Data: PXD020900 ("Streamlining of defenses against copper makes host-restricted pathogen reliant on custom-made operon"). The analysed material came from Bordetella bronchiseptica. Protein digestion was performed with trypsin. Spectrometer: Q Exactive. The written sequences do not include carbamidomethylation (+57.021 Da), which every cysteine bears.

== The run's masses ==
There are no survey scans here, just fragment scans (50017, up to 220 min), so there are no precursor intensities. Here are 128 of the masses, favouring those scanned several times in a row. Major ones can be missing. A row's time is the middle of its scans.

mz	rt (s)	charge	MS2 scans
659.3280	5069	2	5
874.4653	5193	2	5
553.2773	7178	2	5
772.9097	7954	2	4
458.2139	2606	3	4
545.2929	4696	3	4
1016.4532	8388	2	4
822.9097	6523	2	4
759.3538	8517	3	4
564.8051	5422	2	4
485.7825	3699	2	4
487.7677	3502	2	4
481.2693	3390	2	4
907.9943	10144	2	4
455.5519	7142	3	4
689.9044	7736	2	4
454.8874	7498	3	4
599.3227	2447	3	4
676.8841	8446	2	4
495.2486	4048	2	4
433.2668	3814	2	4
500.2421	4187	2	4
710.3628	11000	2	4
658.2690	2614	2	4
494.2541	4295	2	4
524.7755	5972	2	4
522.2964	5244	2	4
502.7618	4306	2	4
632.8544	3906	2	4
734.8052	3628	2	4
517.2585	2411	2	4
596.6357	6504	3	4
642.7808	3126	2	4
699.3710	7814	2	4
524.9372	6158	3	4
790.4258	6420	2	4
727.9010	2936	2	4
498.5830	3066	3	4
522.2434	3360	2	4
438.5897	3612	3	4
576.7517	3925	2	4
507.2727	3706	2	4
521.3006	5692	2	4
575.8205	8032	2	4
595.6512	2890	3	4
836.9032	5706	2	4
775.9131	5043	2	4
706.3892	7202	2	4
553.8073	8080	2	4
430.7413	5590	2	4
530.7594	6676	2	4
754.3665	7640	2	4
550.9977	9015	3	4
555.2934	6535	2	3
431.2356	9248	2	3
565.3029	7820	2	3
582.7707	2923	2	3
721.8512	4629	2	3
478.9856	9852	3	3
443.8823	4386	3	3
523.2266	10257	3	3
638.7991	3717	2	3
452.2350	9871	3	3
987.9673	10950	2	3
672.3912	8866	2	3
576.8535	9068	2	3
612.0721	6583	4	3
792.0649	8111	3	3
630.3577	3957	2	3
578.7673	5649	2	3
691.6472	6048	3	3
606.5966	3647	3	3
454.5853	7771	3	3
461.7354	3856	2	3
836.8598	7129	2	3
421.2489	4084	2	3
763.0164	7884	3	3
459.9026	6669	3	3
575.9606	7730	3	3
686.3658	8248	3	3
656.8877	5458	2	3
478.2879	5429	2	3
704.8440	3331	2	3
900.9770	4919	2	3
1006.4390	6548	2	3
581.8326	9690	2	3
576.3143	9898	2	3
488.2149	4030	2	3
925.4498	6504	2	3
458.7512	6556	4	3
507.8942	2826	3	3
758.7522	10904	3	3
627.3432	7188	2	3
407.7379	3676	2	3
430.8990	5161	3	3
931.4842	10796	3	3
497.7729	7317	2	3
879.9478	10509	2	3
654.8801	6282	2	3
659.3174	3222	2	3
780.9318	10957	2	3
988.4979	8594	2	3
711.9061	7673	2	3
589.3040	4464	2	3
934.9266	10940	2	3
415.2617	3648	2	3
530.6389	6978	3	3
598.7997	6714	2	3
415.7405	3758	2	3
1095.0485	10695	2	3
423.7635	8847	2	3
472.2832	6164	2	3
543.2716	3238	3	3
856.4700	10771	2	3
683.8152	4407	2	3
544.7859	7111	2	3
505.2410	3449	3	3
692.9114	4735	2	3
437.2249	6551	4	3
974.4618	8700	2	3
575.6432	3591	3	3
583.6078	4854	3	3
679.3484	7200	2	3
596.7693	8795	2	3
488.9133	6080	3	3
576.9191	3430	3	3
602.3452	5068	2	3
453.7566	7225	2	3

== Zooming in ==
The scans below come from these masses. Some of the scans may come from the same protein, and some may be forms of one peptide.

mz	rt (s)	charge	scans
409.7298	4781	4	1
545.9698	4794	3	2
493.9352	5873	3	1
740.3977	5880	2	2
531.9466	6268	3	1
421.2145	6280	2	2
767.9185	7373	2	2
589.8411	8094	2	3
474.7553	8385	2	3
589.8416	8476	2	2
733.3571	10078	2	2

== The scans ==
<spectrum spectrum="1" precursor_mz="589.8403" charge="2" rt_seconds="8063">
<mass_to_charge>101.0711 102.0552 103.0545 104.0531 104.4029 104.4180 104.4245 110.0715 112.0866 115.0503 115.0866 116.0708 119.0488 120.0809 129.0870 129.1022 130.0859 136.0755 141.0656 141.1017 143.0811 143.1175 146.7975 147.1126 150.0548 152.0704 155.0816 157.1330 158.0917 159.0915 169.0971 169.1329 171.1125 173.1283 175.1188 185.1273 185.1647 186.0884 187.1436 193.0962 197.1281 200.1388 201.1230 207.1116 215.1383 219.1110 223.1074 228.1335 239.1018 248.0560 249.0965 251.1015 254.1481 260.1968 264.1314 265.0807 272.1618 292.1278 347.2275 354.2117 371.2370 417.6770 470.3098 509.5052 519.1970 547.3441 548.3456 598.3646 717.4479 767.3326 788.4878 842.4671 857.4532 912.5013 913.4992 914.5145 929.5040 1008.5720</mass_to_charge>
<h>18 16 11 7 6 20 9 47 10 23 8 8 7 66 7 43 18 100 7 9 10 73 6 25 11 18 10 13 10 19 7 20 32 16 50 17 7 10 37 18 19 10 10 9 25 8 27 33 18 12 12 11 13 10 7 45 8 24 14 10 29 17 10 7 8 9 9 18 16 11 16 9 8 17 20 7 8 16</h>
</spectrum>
Ranking:
#1 VAGYAAVTVSLK, 99%
Labelled peaks: 147.1126: y1 | 260.1968: y2 | 347.2275: y3 | 547.3441: y5 | 717.4479: y7 | 788.4878: y8 | 1008.5720: y10 | 171.1125: b2 | 228.1335: b3 | 129.1022: y1-H2O | 130.0859: y1-NH3 | 143.1175: a2 | 200.1388: a3 | 254.1481: internal AVT-H2O | 272.1618: internal AVT | 292.1278: internal AGY | 136.0755: immonium Y

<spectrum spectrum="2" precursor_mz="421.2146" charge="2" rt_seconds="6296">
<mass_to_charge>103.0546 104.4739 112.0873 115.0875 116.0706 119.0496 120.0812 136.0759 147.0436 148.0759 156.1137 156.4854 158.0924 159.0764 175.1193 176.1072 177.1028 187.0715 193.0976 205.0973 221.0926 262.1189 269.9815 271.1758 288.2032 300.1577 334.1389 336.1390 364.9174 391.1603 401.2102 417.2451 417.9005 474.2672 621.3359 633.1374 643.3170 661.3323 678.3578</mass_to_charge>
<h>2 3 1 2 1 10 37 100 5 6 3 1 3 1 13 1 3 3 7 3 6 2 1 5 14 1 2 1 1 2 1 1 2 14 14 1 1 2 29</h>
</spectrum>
Ranking:
#1 YGFGELR, 99%
Labelled peaks: 175.1193: y1 | 288.2032: y2 | 417.2451: y3 | 474.2672: y4 | 621.3359: y5 | 678.3578: y6 | 221.0926: b2 | 158.0924: y1-NH3 | 271.1758: y2-NH3 | 661.3323: y6-NH3 | 193.0976: a2 | 159.0764: internal GE-CO | 177.1028: internal GF-CO | 187.0715: internal GE | 205.0973: internal GF | 262.1189: internal GFG | 300.1577: internal GEL | 334.1389: internal FGE | 391.1603: internal GFGE | 112.0873: immonium R-NH3 | 120.0812: immonium F | 136.0759: immonium Y

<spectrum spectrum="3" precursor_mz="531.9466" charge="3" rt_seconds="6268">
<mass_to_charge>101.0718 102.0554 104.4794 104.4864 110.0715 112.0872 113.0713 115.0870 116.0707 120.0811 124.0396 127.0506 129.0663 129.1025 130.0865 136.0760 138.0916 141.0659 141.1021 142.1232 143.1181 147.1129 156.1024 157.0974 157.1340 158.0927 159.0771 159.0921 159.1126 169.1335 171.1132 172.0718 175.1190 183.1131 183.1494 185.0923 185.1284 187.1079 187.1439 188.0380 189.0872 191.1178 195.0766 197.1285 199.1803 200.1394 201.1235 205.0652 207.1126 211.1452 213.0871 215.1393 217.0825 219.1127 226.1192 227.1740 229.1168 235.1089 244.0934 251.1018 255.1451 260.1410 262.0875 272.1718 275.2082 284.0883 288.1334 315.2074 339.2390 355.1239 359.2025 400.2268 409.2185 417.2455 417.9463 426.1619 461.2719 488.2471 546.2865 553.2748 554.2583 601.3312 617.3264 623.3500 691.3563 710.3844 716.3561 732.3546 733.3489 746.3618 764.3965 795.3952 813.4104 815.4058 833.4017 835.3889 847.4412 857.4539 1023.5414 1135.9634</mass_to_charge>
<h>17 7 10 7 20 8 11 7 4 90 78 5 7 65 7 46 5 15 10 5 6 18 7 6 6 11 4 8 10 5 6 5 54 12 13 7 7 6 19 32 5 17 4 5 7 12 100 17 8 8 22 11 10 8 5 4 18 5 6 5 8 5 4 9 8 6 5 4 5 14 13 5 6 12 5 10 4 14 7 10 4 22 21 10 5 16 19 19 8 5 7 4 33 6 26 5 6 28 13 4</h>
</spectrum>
Ranking:
#1 QN[Deamidated]GAAKPLPDLESPR, 90%
Labelled peaks: 175.1190: y1 | 272.1718: y2 | 359.2025: y3 | 488.2471: y4 | 601.3312: y5 | 716.3561: y6 | 813.4104: y7 | 1023.5414: y9 | 244.0934: b2 | 158.0927: y1-NH3 | 255.1451: y2-NH3 | 795.3952: y7-H2O | 284.0883: b3-NH3 | 355.1239: b4-NH3 | 426.1619: b5-NH3 | 553.2748: b6-H2O | 554.2583: b6-NH3 | 764.3965: b8-NH3 | 101.0718: a1 | 339.2390: internal KPL | 102.0554: immonium E | 112.0872: immonium R-NH3

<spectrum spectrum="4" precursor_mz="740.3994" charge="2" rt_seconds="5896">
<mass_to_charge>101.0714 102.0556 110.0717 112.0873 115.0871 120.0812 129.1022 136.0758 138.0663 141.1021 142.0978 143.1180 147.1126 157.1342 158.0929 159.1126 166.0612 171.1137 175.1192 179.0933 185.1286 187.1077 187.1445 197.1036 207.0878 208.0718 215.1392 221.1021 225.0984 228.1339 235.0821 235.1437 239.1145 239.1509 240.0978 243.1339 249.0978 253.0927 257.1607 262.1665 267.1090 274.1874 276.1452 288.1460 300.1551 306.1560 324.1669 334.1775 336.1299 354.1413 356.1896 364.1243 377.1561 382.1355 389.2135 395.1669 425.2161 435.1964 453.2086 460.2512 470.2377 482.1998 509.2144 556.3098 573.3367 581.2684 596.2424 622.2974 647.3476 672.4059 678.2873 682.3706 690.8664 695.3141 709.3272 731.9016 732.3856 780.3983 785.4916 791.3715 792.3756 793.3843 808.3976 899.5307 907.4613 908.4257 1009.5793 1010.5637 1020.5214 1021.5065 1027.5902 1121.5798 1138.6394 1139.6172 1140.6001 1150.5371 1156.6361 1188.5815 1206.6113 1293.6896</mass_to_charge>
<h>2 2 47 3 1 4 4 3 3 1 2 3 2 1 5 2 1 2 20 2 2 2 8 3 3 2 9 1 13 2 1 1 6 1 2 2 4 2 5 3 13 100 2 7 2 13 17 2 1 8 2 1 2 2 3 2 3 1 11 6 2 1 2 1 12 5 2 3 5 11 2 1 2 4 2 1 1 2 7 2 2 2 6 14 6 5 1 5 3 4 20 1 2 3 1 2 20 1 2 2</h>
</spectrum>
Ranking:
#1 VSHEQNLVLADVR, 99%
Labelled peaks: 175.1192: y1 | 274.1874: y2 | 389.2135: y3 | 460.2512: y4 | 573.3367: y5 | 672.4059: y6 | 785.4916: y7 | 899.5307: y8 | 1027.5902: y9 | 1156.6361: y10 | 1293.6896: y11 | 647.3476: y11++ | 690.8664: y12++ | 187.1077: b2 | 324.1669: b3 | 453.2086: b4 | 581.2684: b5 | 695.3141: b6 | 808.3976: b7 | 907.4613: b8 | 1206.6113: b11 | 158.0929: y1-NH3 | 257.1607: y2-NH3 | 556.3098: y5-NH3 | 1009.5793: y9-H2O | 1010.5637: y9-NH3 | 306.1560: b3-H2O | 435.1964: b4-H2O | 678.2873: b6-NH3 | 791.3715: b7-NH3 | 159.1126: a2 | 425.2161: a4 | 780.3983: a7 | 157.1342: internal LA-CO | 185.1286: internal LA | 197.1036: internal SH-CO | 207.0878: internal SH-H2O | 225.0984: internal SH | 228.1339: internal NL | 239.1145: internal HE-CO | 249.0978: internal HE-H2O | 267.1090: internal HE | 300.1551: internal LAD | 336.1299: internal SHE-H2O | 354.1413: internal SHE | 377.1561: internal HEQ-H2O | 395.1669: internal HEQ | 482.1998: internal SHEQ | 509.2144: internal HEQN | 101.0714: immonium Q | 102.0556: immonium E | 110.0717: immonium H | 112.0873: immonium R-NH3

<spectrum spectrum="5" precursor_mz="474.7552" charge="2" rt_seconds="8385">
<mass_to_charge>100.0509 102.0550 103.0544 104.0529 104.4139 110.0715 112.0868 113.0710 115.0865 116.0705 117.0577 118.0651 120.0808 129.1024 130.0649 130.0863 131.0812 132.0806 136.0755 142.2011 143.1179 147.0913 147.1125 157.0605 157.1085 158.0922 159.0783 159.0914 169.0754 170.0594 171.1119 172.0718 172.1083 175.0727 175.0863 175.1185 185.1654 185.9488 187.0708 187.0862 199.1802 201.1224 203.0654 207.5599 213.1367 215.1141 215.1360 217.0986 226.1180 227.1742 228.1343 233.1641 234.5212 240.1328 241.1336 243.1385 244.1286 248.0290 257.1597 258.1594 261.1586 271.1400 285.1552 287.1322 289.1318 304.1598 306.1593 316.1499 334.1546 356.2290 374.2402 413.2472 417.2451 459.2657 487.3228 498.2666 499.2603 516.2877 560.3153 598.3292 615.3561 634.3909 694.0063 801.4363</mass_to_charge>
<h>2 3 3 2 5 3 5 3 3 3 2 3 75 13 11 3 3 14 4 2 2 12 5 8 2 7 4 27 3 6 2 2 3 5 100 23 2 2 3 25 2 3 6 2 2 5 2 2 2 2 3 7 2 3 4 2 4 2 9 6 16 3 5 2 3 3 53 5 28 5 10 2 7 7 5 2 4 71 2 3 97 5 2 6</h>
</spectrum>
Ranking:
#1 FWVGGGLGR, 99%
Labelled peaks: 175.1185: y1 | 459.2657: y5 | 516.2877: y6 | 615.3561: y7 | 801.4363: y8 | 334.1546: b2 | 157.1085: y1-H2O | 158.0922: y1-NH3 | 215.1141: y2-NH3 | 499.2603: y6-NH3 | 598.3292: y7-NH3 | 306.1593: a2 | 143.1179: internal GL-CO | 171.1119: internal GL | 172.0718: internal GGG | 228.1343: internal GGL | 271.1400: internal VGGG | 285.1552: internal GGGL | 112.0868: immonium R-NH3 | 120.0808: immonium F | 159.0914: immonium W

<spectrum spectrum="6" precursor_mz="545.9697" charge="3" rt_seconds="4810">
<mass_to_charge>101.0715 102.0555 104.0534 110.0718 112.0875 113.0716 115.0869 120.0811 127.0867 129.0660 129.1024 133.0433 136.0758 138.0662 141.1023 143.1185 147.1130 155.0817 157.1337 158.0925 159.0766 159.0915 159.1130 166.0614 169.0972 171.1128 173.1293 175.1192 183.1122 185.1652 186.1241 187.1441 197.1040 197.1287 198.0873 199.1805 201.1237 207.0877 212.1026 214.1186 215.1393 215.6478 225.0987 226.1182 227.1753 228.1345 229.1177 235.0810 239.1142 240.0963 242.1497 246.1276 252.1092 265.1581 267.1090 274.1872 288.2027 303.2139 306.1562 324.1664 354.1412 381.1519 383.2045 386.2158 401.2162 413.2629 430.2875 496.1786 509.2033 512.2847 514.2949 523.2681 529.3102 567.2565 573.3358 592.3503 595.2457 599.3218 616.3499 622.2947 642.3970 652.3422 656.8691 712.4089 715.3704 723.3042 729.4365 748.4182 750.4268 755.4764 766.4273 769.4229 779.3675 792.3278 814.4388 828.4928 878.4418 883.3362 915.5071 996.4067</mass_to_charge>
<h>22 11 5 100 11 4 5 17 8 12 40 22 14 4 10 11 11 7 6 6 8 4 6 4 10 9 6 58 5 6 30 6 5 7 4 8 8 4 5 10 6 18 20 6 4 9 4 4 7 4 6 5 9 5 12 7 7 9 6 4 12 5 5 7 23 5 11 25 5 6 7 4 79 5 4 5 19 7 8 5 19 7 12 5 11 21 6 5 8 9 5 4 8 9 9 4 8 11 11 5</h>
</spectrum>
Relative to scan 4, this peptide measures about 156.10 Da heavier. Recurring here: that scan's b3 and y1. Shifted by that mass: scan 4's y2 to 430.2875 (y3 here), y4 to 616.3499 (y5 here), y5 to 729.4365 (y6 here).
Ranking:
#1 VSHEQNLVLADVRR, 99%
Labelled peaks: 175.1192: y1 | 430.2875: y3 | 215.6478: y3++ | 616.3499: y5 | 729.4365: y6 | 592.3503: y10++ | 656.8691: y11++ | 324.1664: b3 | 158.0925: y1-NH3 | 413.2629: y3-NH3 | 599.3218: y5-NH3 | 712.4089: y6-NH3 | 169.0972: b2-H2O | 306.1562: b3-H2O | 159.1130: a2 | 354.1412: internal SHE | 101.0715: immonium Q | 102.0555: immonium E | 110.0718: immonium H | 112.0875: immonium R-NH3
Likely co-fragmented peptide: HNEDVQCLIPERK (3+, m/z 546.61): 147.1130: y1 | 252.1092: b2 | 303.2139: y2 | 381.1519: b3 | 496.1786: b4 | 529.3102: y4 | 595.2457: b5 | 642.3970: y5 | 723.3042: b6 | 755.4764: y6 | 883.3362: b7 | 915.5071: y7

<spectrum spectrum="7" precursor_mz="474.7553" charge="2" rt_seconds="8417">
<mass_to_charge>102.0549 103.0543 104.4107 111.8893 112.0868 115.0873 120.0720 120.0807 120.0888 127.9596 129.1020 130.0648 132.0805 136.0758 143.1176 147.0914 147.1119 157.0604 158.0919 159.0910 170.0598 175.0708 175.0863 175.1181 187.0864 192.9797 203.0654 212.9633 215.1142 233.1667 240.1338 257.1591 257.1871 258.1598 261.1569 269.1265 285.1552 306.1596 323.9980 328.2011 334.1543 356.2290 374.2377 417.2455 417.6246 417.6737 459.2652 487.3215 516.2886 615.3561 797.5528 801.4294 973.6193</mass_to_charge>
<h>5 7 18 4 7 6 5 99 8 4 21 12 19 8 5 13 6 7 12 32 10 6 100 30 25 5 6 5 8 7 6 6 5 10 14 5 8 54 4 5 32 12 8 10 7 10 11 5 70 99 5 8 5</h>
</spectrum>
Same precursor as scan 5. The peaks in common include that scan's b2, y1, y5, y6, y7 and y8.
Ranking:
#1 FWVGGGLGR, 99%
Labelled peaks: 175.1181: y1 | 459.2652: y5 | 516.2886: y6 | 615.3561: y7 | 801.4294: y8 | 334.1543: b2 | 158.0919: y1-NH3 | 215.1142: y2-NH3 | 328.2011: y3-NH3 | 306.1596: a2 | 285.1552: internal GGGL | 112.0868: immonium R-NH3 | 120.0807: immonium F | 159.0910: immonium W

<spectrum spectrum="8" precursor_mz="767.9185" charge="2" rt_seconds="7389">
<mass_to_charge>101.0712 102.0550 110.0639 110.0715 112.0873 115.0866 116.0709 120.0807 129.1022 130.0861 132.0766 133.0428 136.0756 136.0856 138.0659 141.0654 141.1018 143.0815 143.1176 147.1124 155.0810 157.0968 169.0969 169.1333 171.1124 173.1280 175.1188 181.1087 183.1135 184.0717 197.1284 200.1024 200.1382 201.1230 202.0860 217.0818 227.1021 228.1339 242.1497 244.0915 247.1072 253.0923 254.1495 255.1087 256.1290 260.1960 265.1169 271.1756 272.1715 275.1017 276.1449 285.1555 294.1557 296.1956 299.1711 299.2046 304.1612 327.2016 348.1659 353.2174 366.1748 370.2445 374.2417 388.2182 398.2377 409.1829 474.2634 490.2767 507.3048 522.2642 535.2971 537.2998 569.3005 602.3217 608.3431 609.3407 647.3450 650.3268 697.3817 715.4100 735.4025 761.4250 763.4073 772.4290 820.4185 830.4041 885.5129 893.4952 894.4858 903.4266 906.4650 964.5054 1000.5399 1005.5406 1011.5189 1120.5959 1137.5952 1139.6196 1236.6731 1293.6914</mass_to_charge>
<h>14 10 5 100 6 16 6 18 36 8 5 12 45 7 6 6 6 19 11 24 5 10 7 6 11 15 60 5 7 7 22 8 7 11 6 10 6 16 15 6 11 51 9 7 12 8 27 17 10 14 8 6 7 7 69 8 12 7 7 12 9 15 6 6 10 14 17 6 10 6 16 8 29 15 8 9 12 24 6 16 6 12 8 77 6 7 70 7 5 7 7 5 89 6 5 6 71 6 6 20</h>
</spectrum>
Ranking:
#1 AAVGVHDIGLQAVER, 99%
Labelled peaks: 175.1188: y1 | 304.1612: y2 | 474.2634: y4 | 602.3217: y5 | 715.4100: y6 | 772.4290: y7 | 885.5129: y8 | 1000.5399: y9 | 1137.5952: y10 | 569.3005: y10++ | 1236.6731: y11 | 1293.6914: y12 | 647.3450: y12++ | 143.0815: b2 | 242.1497: b3 | 299.1711: b4 | 398.2377: b5 | 535.2971: b6 | 650.3268: b7 | 763.4073: b8 | 820.4185: b9 | 115.0866: a2 | 271.1756: a4 | 370.2445: a5 | 507.3048: a6 | 129.1022: internal VG-CO | 143.1176: internal AV-CO | 157.0968: internal VG | 171.1124: internal AV | 200.1024: internal QA | 228.1339: internal AVG | 253.0923: internal HD | 294.1557: internal GVH | 327.2016: internal AVGV | 366.1748: internal HDI | 409.1829: internal GVHD | 101.0712: immonium Q | 102.0550: immonium E | 110.0715: immonium H | 112.0873: immonium R-NH3

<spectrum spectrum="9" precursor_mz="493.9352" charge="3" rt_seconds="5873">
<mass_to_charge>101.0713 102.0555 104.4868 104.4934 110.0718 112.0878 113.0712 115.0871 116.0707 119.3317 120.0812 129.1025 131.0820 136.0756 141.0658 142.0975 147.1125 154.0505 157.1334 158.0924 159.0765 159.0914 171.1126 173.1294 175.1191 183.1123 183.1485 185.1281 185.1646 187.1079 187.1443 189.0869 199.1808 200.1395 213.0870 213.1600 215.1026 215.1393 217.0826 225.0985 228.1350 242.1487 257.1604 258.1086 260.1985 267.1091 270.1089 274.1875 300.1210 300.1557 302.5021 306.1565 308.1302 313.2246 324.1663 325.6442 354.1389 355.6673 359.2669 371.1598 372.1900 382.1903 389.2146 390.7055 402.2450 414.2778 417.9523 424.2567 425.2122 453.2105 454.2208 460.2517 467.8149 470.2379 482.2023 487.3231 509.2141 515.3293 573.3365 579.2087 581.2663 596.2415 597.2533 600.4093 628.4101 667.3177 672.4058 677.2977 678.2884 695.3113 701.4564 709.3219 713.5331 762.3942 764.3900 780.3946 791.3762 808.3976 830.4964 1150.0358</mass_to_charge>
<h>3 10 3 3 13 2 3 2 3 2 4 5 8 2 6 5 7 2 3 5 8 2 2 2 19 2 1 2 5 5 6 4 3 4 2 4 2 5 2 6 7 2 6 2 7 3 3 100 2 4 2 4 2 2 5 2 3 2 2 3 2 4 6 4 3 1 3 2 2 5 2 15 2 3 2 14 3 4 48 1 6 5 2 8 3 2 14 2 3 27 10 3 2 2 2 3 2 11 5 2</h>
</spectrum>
Same neutral mass as scan 4, in a different charge state and at about the same time. Recurring here: scan 4's b6, b7, y1, y2, y3, y4, y5 and y6.
Ranking:
#1 VSHEQNLVLADVR, 99%
Labelled peaks: 175.1191: y1 | 274.1875: y2 | 389.2146: y3 | 460.2517: y4 | 573.3365: y5 | 672.4058: y6 | 187.1079: b2 | 324.1663: b3 | 453.2105: b4 | 581.2663: b5 | 695.3113: b6 | 808.3976: b7 | 158.0924: y1-NH3 | 257.1604: y2-NH3 | 372.1900: y3-NH3 | 306.1565: b3-H2O | 677.2977: b6-H2O | 678.2884: b6-NH3 | 791.3762: b7-NH3 | 425.2122: a4 | 667.3177: a6 | 157.1334: internal LA-CO | 185.1281: internal LA | 185.1646: internal LV-CO | 200.1395: internal NL-CO | 213.1600: internal LV | 215.1026: internal DV | 225.0985: internal SH | 228.1350: internal NL | 258.1086: internal EQ | 267.1091: internal HE | 300.1557: internal LAD | 354.1389: internal SHE | 482.2023: internal SHEQ | 509.2141: internal HEQN | 101.0713: immonium Q | 102.0555: immonium E | 110.0718: immonium H | 112.0878: immonium R-NH3
Likely co-fragmented peptide: ASETIGAVLK (2+, m/z 494.79): 147.1125: y1 | 159.0765: b2 | 260.1985: y2 | 359.2669: y3 | 487.3231: y5 | 600.4093: y6 | 701.4564: y7 | 830.4964: y8

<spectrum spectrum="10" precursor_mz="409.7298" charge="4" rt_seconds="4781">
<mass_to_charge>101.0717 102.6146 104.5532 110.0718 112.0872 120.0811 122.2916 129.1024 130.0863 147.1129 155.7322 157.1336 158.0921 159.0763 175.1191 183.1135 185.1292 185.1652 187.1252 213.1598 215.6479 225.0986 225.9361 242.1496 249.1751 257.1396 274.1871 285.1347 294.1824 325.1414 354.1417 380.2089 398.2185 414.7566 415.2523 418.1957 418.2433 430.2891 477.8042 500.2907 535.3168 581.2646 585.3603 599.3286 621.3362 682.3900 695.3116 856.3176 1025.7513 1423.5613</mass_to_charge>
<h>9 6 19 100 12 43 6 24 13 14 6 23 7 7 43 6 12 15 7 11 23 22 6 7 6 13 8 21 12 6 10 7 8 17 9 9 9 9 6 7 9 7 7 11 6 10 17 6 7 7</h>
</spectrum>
Same neutral mass as scan 6, in a different charge state and at about the same time. Shared peaks include that scan's y1, y3 and y3++.
Ranking:
#1 VSHEQNLVLADVRR, 90%
Labelled peaks: 175.1191: y1 | 430.2891: y3 | 215.6479: y3++ | 414.7566: y7++ | 581.2646: b5 | 695.3116: b6 | 158.0921: y1-NH3 | 599.3286: y5-NH3 | 354.1417: internal SHE | 101.0717: immonium Q | 110.0718: immonium H | 112.0872: immonium R-NH3

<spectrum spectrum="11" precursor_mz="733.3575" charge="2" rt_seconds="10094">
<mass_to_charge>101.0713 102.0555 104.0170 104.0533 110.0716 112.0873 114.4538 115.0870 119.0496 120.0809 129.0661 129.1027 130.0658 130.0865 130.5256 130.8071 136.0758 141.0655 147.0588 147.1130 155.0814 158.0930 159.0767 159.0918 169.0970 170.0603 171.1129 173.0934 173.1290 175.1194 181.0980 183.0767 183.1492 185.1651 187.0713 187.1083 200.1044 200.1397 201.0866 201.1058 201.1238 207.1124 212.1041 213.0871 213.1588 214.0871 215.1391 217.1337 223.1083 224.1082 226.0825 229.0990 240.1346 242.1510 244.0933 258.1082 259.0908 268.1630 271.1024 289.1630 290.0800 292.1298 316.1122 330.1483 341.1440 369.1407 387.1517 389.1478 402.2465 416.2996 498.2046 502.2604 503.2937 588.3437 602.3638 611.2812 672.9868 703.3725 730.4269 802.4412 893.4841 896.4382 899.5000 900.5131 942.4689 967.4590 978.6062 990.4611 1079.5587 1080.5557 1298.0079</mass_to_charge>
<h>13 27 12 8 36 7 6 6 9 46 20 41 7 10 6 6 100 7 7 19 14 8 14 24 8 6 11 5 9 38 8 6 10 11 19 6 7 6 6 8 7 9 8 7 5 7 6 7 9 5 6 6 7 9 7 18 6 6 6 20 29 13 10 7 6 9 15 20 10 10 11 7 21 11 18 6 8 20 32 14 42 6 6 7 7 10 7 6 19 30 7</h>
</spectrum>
Ranking:
#1 AGEEWYQVTLGGR, 99%
Labelled peaks: 175.1194: y1 | 289.1630: y3 | 402.2465: y4 | 503.2937: y5 | 602.3638: y6 | 730.4269: y7 | 893.4841: y8 | 1079.5587: y9 | 129.0661: b2 | 258.1082: b3 | 387.1517: b4 | 158.0930: y1-NH3 | 369.1407: b4-H2O | 101.0713: a2 | 316.1122: internal GEE | 102.0555: immonium E | 112.0873: immonium R-NH3 | 136.0758: immonium Y | 159.0918: immonium W

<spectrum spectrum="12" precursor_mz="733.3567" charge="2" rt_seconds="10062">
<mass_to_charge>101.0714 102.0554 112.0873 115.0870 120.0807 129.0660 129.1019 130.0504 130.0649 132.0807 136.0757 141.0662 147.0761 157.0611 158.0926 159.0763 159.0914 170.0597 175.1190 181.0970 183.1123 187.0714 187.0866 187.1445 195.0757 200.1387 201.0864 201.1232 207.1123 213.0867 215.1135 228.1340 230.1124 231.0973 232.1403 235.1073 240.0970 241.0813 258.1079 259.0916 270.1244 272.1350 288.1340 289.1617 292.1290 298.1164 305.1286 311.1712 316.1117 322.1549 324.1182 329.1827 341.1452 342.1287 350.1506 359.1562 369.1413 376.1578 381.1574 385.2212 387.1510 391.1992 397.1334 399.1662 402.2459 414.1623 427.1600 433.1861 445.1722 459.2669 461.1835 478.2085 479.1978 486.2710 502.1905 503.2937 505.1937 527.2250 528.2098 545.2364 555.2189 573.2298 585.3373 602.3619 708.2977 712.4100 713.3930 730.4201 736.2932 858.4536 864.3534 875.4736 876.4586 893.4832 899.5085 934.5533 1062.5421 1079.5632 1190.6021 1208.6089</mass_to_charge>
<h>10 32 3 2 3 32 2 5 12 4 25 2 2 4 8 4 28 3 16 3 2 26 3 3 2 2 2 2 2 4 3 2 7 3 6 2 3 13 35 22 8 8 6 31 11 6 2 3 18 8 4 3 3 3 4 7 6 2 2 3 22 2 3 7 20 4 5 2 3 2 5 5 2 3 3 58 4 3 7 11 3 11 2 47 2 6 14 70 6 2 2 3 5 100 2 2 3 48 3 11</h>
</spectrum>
Same precursor as scan 11. Recurring here: that scan's y1, y3, y4, y5, y6, y7, y8 and y9.
Ranking:
#1 AGEEWYQVTLGGR, 99%
Labelled peaks: 175.1190: y1 | 232.1403: y2 | 289.1617: y3 | 402.2459: y4 | 503.2937: y5 | 602.3619: y6 | 730.4201: y7 | 893.4832: y8 | 1079.5632: y9 | 1208.6089: y10 | 129.0660: b2 | 258.1079: b3 | 387.1510: b4 | 573.2298: b5 | 736.2932: b6 | 864.3534: b7 | 158.0926: y1-NH3 | 215.1135: y2-NH3 | 272.1350: y3-NH3 | 385.2212: y4-NH3 | 486.2710: y5-NH3 | 585.3373: y6-NH3 | 712.4100: y7-H2O | 713.3930: y7-NH3 | 875.4736: y8-H2O | 876.4586: y8-NH3 | 1062.5421: y9-NH3 | 1190.6021: y10-H2O | 240.0970: b3-H2O | 369.1413: b4-H2O | 555.2189: b5-H2O | 101.0714: a2 | 230.1124: a3 | 359.1562: a4 | 545.2364: a5 | 708.2977: a6 | 159.0763: internal GE-CO | 183.1123: internal VT-H2O | 187.0714: internal GE | 200.1387: internal QV-CO | 201.1232: internal VT | 228.1340: internal QV | 231.0973: internal EE-CO | 241.0813: internal EE-H2O | 259.0916: internal EE | 292.1290: internal YQ | 311.1712: internal QVT-H2O | 316.1117: internal GEE | 322.1549: internal WY-CO | 329.1827: internal QVT | 350.1506: internal WY | 391.1992: internal YQV | 427.1600: internal EEW-H2O | 445.1722: internal EEW | 478.2085: internal WYQ | 502.1905: internal GEEW | 102.0554: immonium E | 112.0873: immonium R-NH3 | 136.0757: immonium Y | 159.0914: immonium W

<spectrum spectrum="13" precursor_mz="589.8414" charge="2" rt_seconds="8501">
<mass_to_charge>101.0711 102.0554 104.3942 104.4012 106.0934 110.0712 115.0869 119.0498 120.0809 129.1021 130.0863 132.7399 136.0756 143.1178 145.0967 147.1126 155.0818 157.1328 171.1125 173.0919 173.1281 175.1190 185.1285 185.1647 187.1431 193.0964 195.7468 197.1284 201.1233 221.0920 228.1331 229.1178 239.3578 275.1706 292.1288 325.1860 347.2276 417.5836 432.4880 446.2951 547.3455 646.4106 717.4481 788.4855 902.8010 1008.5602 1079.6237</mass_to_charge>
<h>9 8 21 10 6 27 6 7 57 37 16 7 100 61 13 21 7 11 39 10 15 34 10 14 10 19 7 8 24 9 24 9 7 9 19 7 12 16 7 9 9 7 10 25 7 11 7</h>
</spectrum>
The same precursor as scan 1, but 7 min later. The peaks in common include scan 1's b2, b3, y1, y3, y5, y7, y8 and y10.
Ranking:
#1 VAGYAAVTVSLK, 99%
Labelled peaks: 147.1126: y1 | 347.2276: y3 | 446.2951: y4 | 547.3455: y5 | 646.4106: y6 | 717.4481: y7 | 788.4855: y8 | 1008.5602: y10 | 171.1125: b2 | 228.1331: b3 | 129.1021: y1-H2O | 130.0863: y1-NH3 | 143.1178: a2 | 173.1281: internal VT-CO | 193.0964: internal GY-CO | 201.1233: internal VT | 221.0920: internal GY | 292.1288: internal AGY | 136.0756: immonium Y

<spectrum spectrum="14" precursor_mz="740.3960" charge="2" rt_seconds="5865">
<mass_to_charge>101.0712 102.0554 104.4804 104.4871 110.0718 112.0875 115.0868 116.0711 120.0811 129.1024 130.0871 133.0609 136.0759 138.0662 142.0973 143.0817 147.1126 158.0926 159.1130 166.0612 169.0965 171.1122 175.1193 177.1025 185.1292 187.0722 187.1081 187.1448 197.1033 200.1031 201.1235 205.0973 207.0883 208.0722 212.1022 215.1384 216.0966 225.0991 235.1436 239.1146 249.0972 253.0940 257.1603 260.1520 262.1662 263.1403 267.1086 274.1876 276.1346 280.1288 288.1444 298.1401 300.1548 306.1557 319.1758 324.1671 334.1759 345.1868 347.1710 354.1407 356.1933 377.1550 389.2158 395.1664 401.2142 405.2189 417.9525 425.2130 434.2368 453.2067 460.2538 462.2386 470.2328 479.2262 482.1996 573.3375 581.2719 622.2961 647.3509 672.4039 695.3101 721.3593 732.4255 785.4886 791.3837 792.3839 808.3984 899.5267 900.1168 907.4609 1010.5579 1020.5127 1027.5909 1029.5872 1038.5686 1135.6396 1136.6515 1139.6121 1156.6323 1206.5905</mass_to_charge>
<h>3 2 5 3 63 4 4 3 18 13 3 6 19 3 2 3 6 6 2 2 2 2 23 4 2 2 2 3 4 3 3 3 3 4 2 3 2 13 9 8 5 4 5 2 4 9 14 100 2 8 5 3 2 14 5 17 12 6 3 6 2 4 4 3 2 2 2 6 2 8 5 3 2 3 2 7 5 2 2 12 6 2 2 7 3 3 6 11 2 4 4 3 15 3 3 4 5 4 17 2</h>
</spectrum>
The same neutral mass as scan 9, in a different charge state and at about the same time. Recurring here: scan 9's b6, b7, y1, y2, y3, y4, y5 and y6.
Ranking:
#1 VSHEQNLVLADVR, 99%
Labelled peaks: 175.1193: y1 | 274.1876: y2 | 389.2158: y3 | 460.2538: y4 | 573.3375: y5 | 672.4039: y6 | 785.4886: y7 | 899.5267: y8 | 1027.5909: y9 | 1156.6323: y10 | 647.3509: y11++ | 187.1081: b2 | 324.1671: b3 | 453.2067: b4 | 581.2719: b5 | 695.3101: b6 | 808.3984: b7 | 907.4609: b8 | 158.0926: y1-NH3 | 257.1603: y2-NH3 | 1010.5579: y9-NH3 | 1139.6121: y10-NH3 | 169.0965: b2-H2O | 306.1557: b3-H2O | 159.1130: a2 | 425.2130: a4 | 185.1292: internal LA | 187.0722: internal AD | 197.1033: internal SH-CO | 207.0883: internal SH-H2O | 225.0991: internal SH | 239.1146: internal HE-CO | 249.0972: internal HE-H2O | 267.1086: internal HE | 300.1548: internal LAD | 354.1407: internal SHE | 356.1933: internal QNL | 377.1550: internal HEQ-H2O | 395.1664: internal HEQ | 482.1996: internal SHEQ | 101.0712: immonium Q | 102.0554: immonium E | 110.0718: immonium H | 112.0875: immonium R-NH3

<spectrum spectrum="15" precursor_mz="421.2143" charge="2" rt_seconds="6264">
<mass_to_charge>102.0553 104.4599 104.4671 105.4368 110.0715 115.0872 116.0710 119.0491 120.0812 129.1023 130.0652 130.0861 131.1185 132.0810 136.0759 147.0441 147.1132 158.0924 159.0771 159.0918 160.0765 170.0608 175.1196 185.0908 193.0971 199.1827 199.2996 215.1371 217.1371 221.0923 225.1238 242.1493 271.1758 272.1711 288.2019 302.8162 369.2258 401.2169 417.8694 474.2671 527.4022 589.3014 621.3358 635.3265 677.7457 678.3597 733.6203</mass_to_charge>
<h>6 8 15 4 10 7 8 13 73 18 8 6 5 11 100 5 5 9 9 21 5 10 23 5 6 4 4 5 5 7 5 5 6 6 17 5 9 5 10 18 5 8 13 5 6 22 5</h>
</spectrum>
Same precursor as scan 2. Recurring here: that scan's b2, y1, y2, y4, y5 and y6.
Ranking:
#1 YGFGELR, 98%
Labelled peaks: 175.1196: y1 | 288.2019: y2 | 474.2671: y4 | 621.3358: y5 | 678.3597: y6 | 221.0923: b2 | 158.0924: y1-NH3 | 271.1758: y2-NH3 | 193.0971: a2 | 102.0553: immonium E | 120.0812: immonium F | 136.0759: immonium Y

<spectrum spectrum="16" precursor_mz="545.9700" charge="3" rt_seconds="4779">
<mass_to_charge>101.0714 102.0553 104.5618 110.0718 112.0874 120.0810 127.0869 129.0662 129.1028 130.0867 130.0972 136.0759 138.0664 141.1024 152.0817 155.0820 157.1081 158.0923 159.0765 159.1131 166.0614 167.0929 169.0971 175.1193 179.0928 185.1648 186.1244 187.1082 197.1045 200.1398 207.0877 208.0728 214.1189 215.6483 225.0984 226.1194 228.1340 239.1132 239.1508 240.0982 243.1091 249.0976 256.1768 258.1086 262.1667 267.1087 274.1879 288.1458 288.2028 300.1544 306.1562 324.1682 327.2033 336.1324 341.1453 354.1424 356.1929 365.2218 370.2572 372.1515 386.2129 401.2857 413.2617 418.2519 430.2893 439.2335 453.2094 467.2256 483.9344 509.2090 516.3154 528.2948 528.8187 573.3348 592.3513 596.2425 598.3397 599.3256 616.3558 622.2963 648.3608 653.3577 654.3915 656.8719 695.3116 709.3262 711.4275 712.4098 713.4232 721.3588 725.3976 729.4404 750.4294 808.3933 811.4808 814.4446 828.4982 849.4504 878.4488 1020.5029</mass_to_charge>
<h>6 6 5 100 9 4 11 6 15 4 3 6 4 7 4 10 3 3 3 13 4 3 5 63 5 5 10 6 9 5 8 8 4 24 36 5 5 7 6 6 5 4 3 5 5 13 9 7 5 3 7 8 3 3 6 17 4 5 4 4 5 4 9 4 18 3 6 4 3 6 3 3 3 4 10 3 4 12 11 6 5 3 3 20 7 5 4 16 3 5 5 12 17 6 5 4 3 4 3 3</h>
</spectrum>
Same precursor as scan 6. The peaks in common include that scan's b3, y1, y3, y3++, y5, y6, y10++ and y11++.
Ranking:
#1 VSHEQNLVLADVRR, 99%
Labelled peaks: 175.1193: y1 | 430.2893: y3 | 215.6483: y3++ | 616.3558: y5 | 729.4404: y6 | 365.2218: y6++ | 828.4982: y7 | 592.3513: y10++ | 656.8719: y11++ | 725.3976: y12++ | 483.9344: y12+++ | 187.1082: b2 | 324.1682: b3 | 453.2094: b4 | 695.3116: b6 | 808.3933: b7 | 157.1081: y1-H2O | 158.0923: y1-NH3 | 413.2617: y3-NH3 | 528.2948: y4-NH3 | 598.3397: y5-H2O | 599.3256: y5-NH3 | 711.4275: y6-H2O | 712.4098: y6-NH3 | 811.4808: y7-NH3 | 648.3608: y11-NH3++ | 169.0971: b2-H2O | 306.1562: b3-H2O | 159.1131: a2 | 197.1045: internal SH-CO | 200.1398: internal NL-CO | 207.0877: internal SH-H2O | 225.0984: internal SH | 228.1340: internal NL | 239.1132: internal HE-CO | 240.0982: internal EQ-H2O | 243.1091: internal QN | 249.0976: internal HE-H2O | 256.1768: internal VR | 258.1086: internal EQ | 267.1087: internal HE | 300.1544: internal LAD | 327.2033: internal NLV | 336.1324: internal SHE-H2O | 354.1424: internal SHE | 356.1929: internal QNL | 372.1515: internal EQN | 509.2090: internal HEQN | 101.0714: immonium Q | 102.0553: immonium E | 110.0718: immonium H | 112.0874: immonium R-NH3

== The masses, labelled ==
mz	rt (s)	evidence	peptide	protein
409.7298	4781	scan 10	VSHEQNLVLADVRR	Nitrite/sulfite reductase, 4Fe-4S iron-sulfur cluster-binding domain protein (A0ABR4RL92)
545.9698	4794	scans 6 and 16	VSHEQNLVLADVRR	Nitrite/sulfite reductase, 4Fe-4S iron-sulfur cluster-binding domain protein (A0ABR4RL92)
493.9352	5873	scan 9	VSHEQNLVLADVR	Nitrite/sulfite reductase, 4Fe-4S iron-sulfur cluster-binding domain protein (A0ABR4RL92)
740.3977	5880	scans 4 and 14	VSHEQNLVLADVR	Nitrite/sulfite reductase, 4Fe-4S iron-sulfur cluster-binding domain protein (A0ABR4RL92)
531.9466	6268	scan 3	QN[Deamidated]GAAKPLPDLESPR	Nitrite/sulfite reductase, 4Fe-4S iron-sulfur cluster-binding domain protein (A0ABR4RL92)
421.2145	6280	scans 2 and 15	YGFGELR	Nitrite/sulfite reductase, 4Fe-4S iron-sulfur cluster-binding domain protein (A0ABR4RL92)
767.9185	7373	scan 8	AAVGVHDIGLQAVER	Nitrite/sulfite reductase, 4Fe-4S iron-sulfur cluster-binding domain protein (A0ABR4RL92)
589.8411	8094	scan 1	VAGYAAVTVSLK	Nitrite/sulfite reductase, 4Fe-4S iron-sulfur cluster-binding domain protein (A0ABR4RL92)
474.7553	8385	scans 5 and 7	FWVGGGLGR	Nitrite/sulfite reductase, 4Fe-4S iron-sulfur cluster-binding domain protein (A0ABR4RL92)
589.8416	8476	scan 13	VAGYAAVTVSLK	Nitrite/sulfite reductase, 4Fe-4S iron-sulfur cluster-binding domain protein (A0ABR4RL92)
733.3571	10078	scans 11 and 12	AGEEWYQVTLGGR	Nitrite/sulfite reductase, 4Fe-4S iron-sulfur cluster-binding domain protein (A0ABR4RL92)

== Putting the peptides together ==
- Scans 1, 2, 3, 4, 5, 6, 7, 8, 9, 10, 11, 12, 13, 14, 15 and 16: 8 peptides of Nitrite/sulfite reductase, 4Fe-4S iron-sulfur cluster-binding domain protein (L490_0144, A0ABR4RL92). These scans cover residues 178-192, 200-208, 331-342, 366-386 and 478-505 of its 580 residues.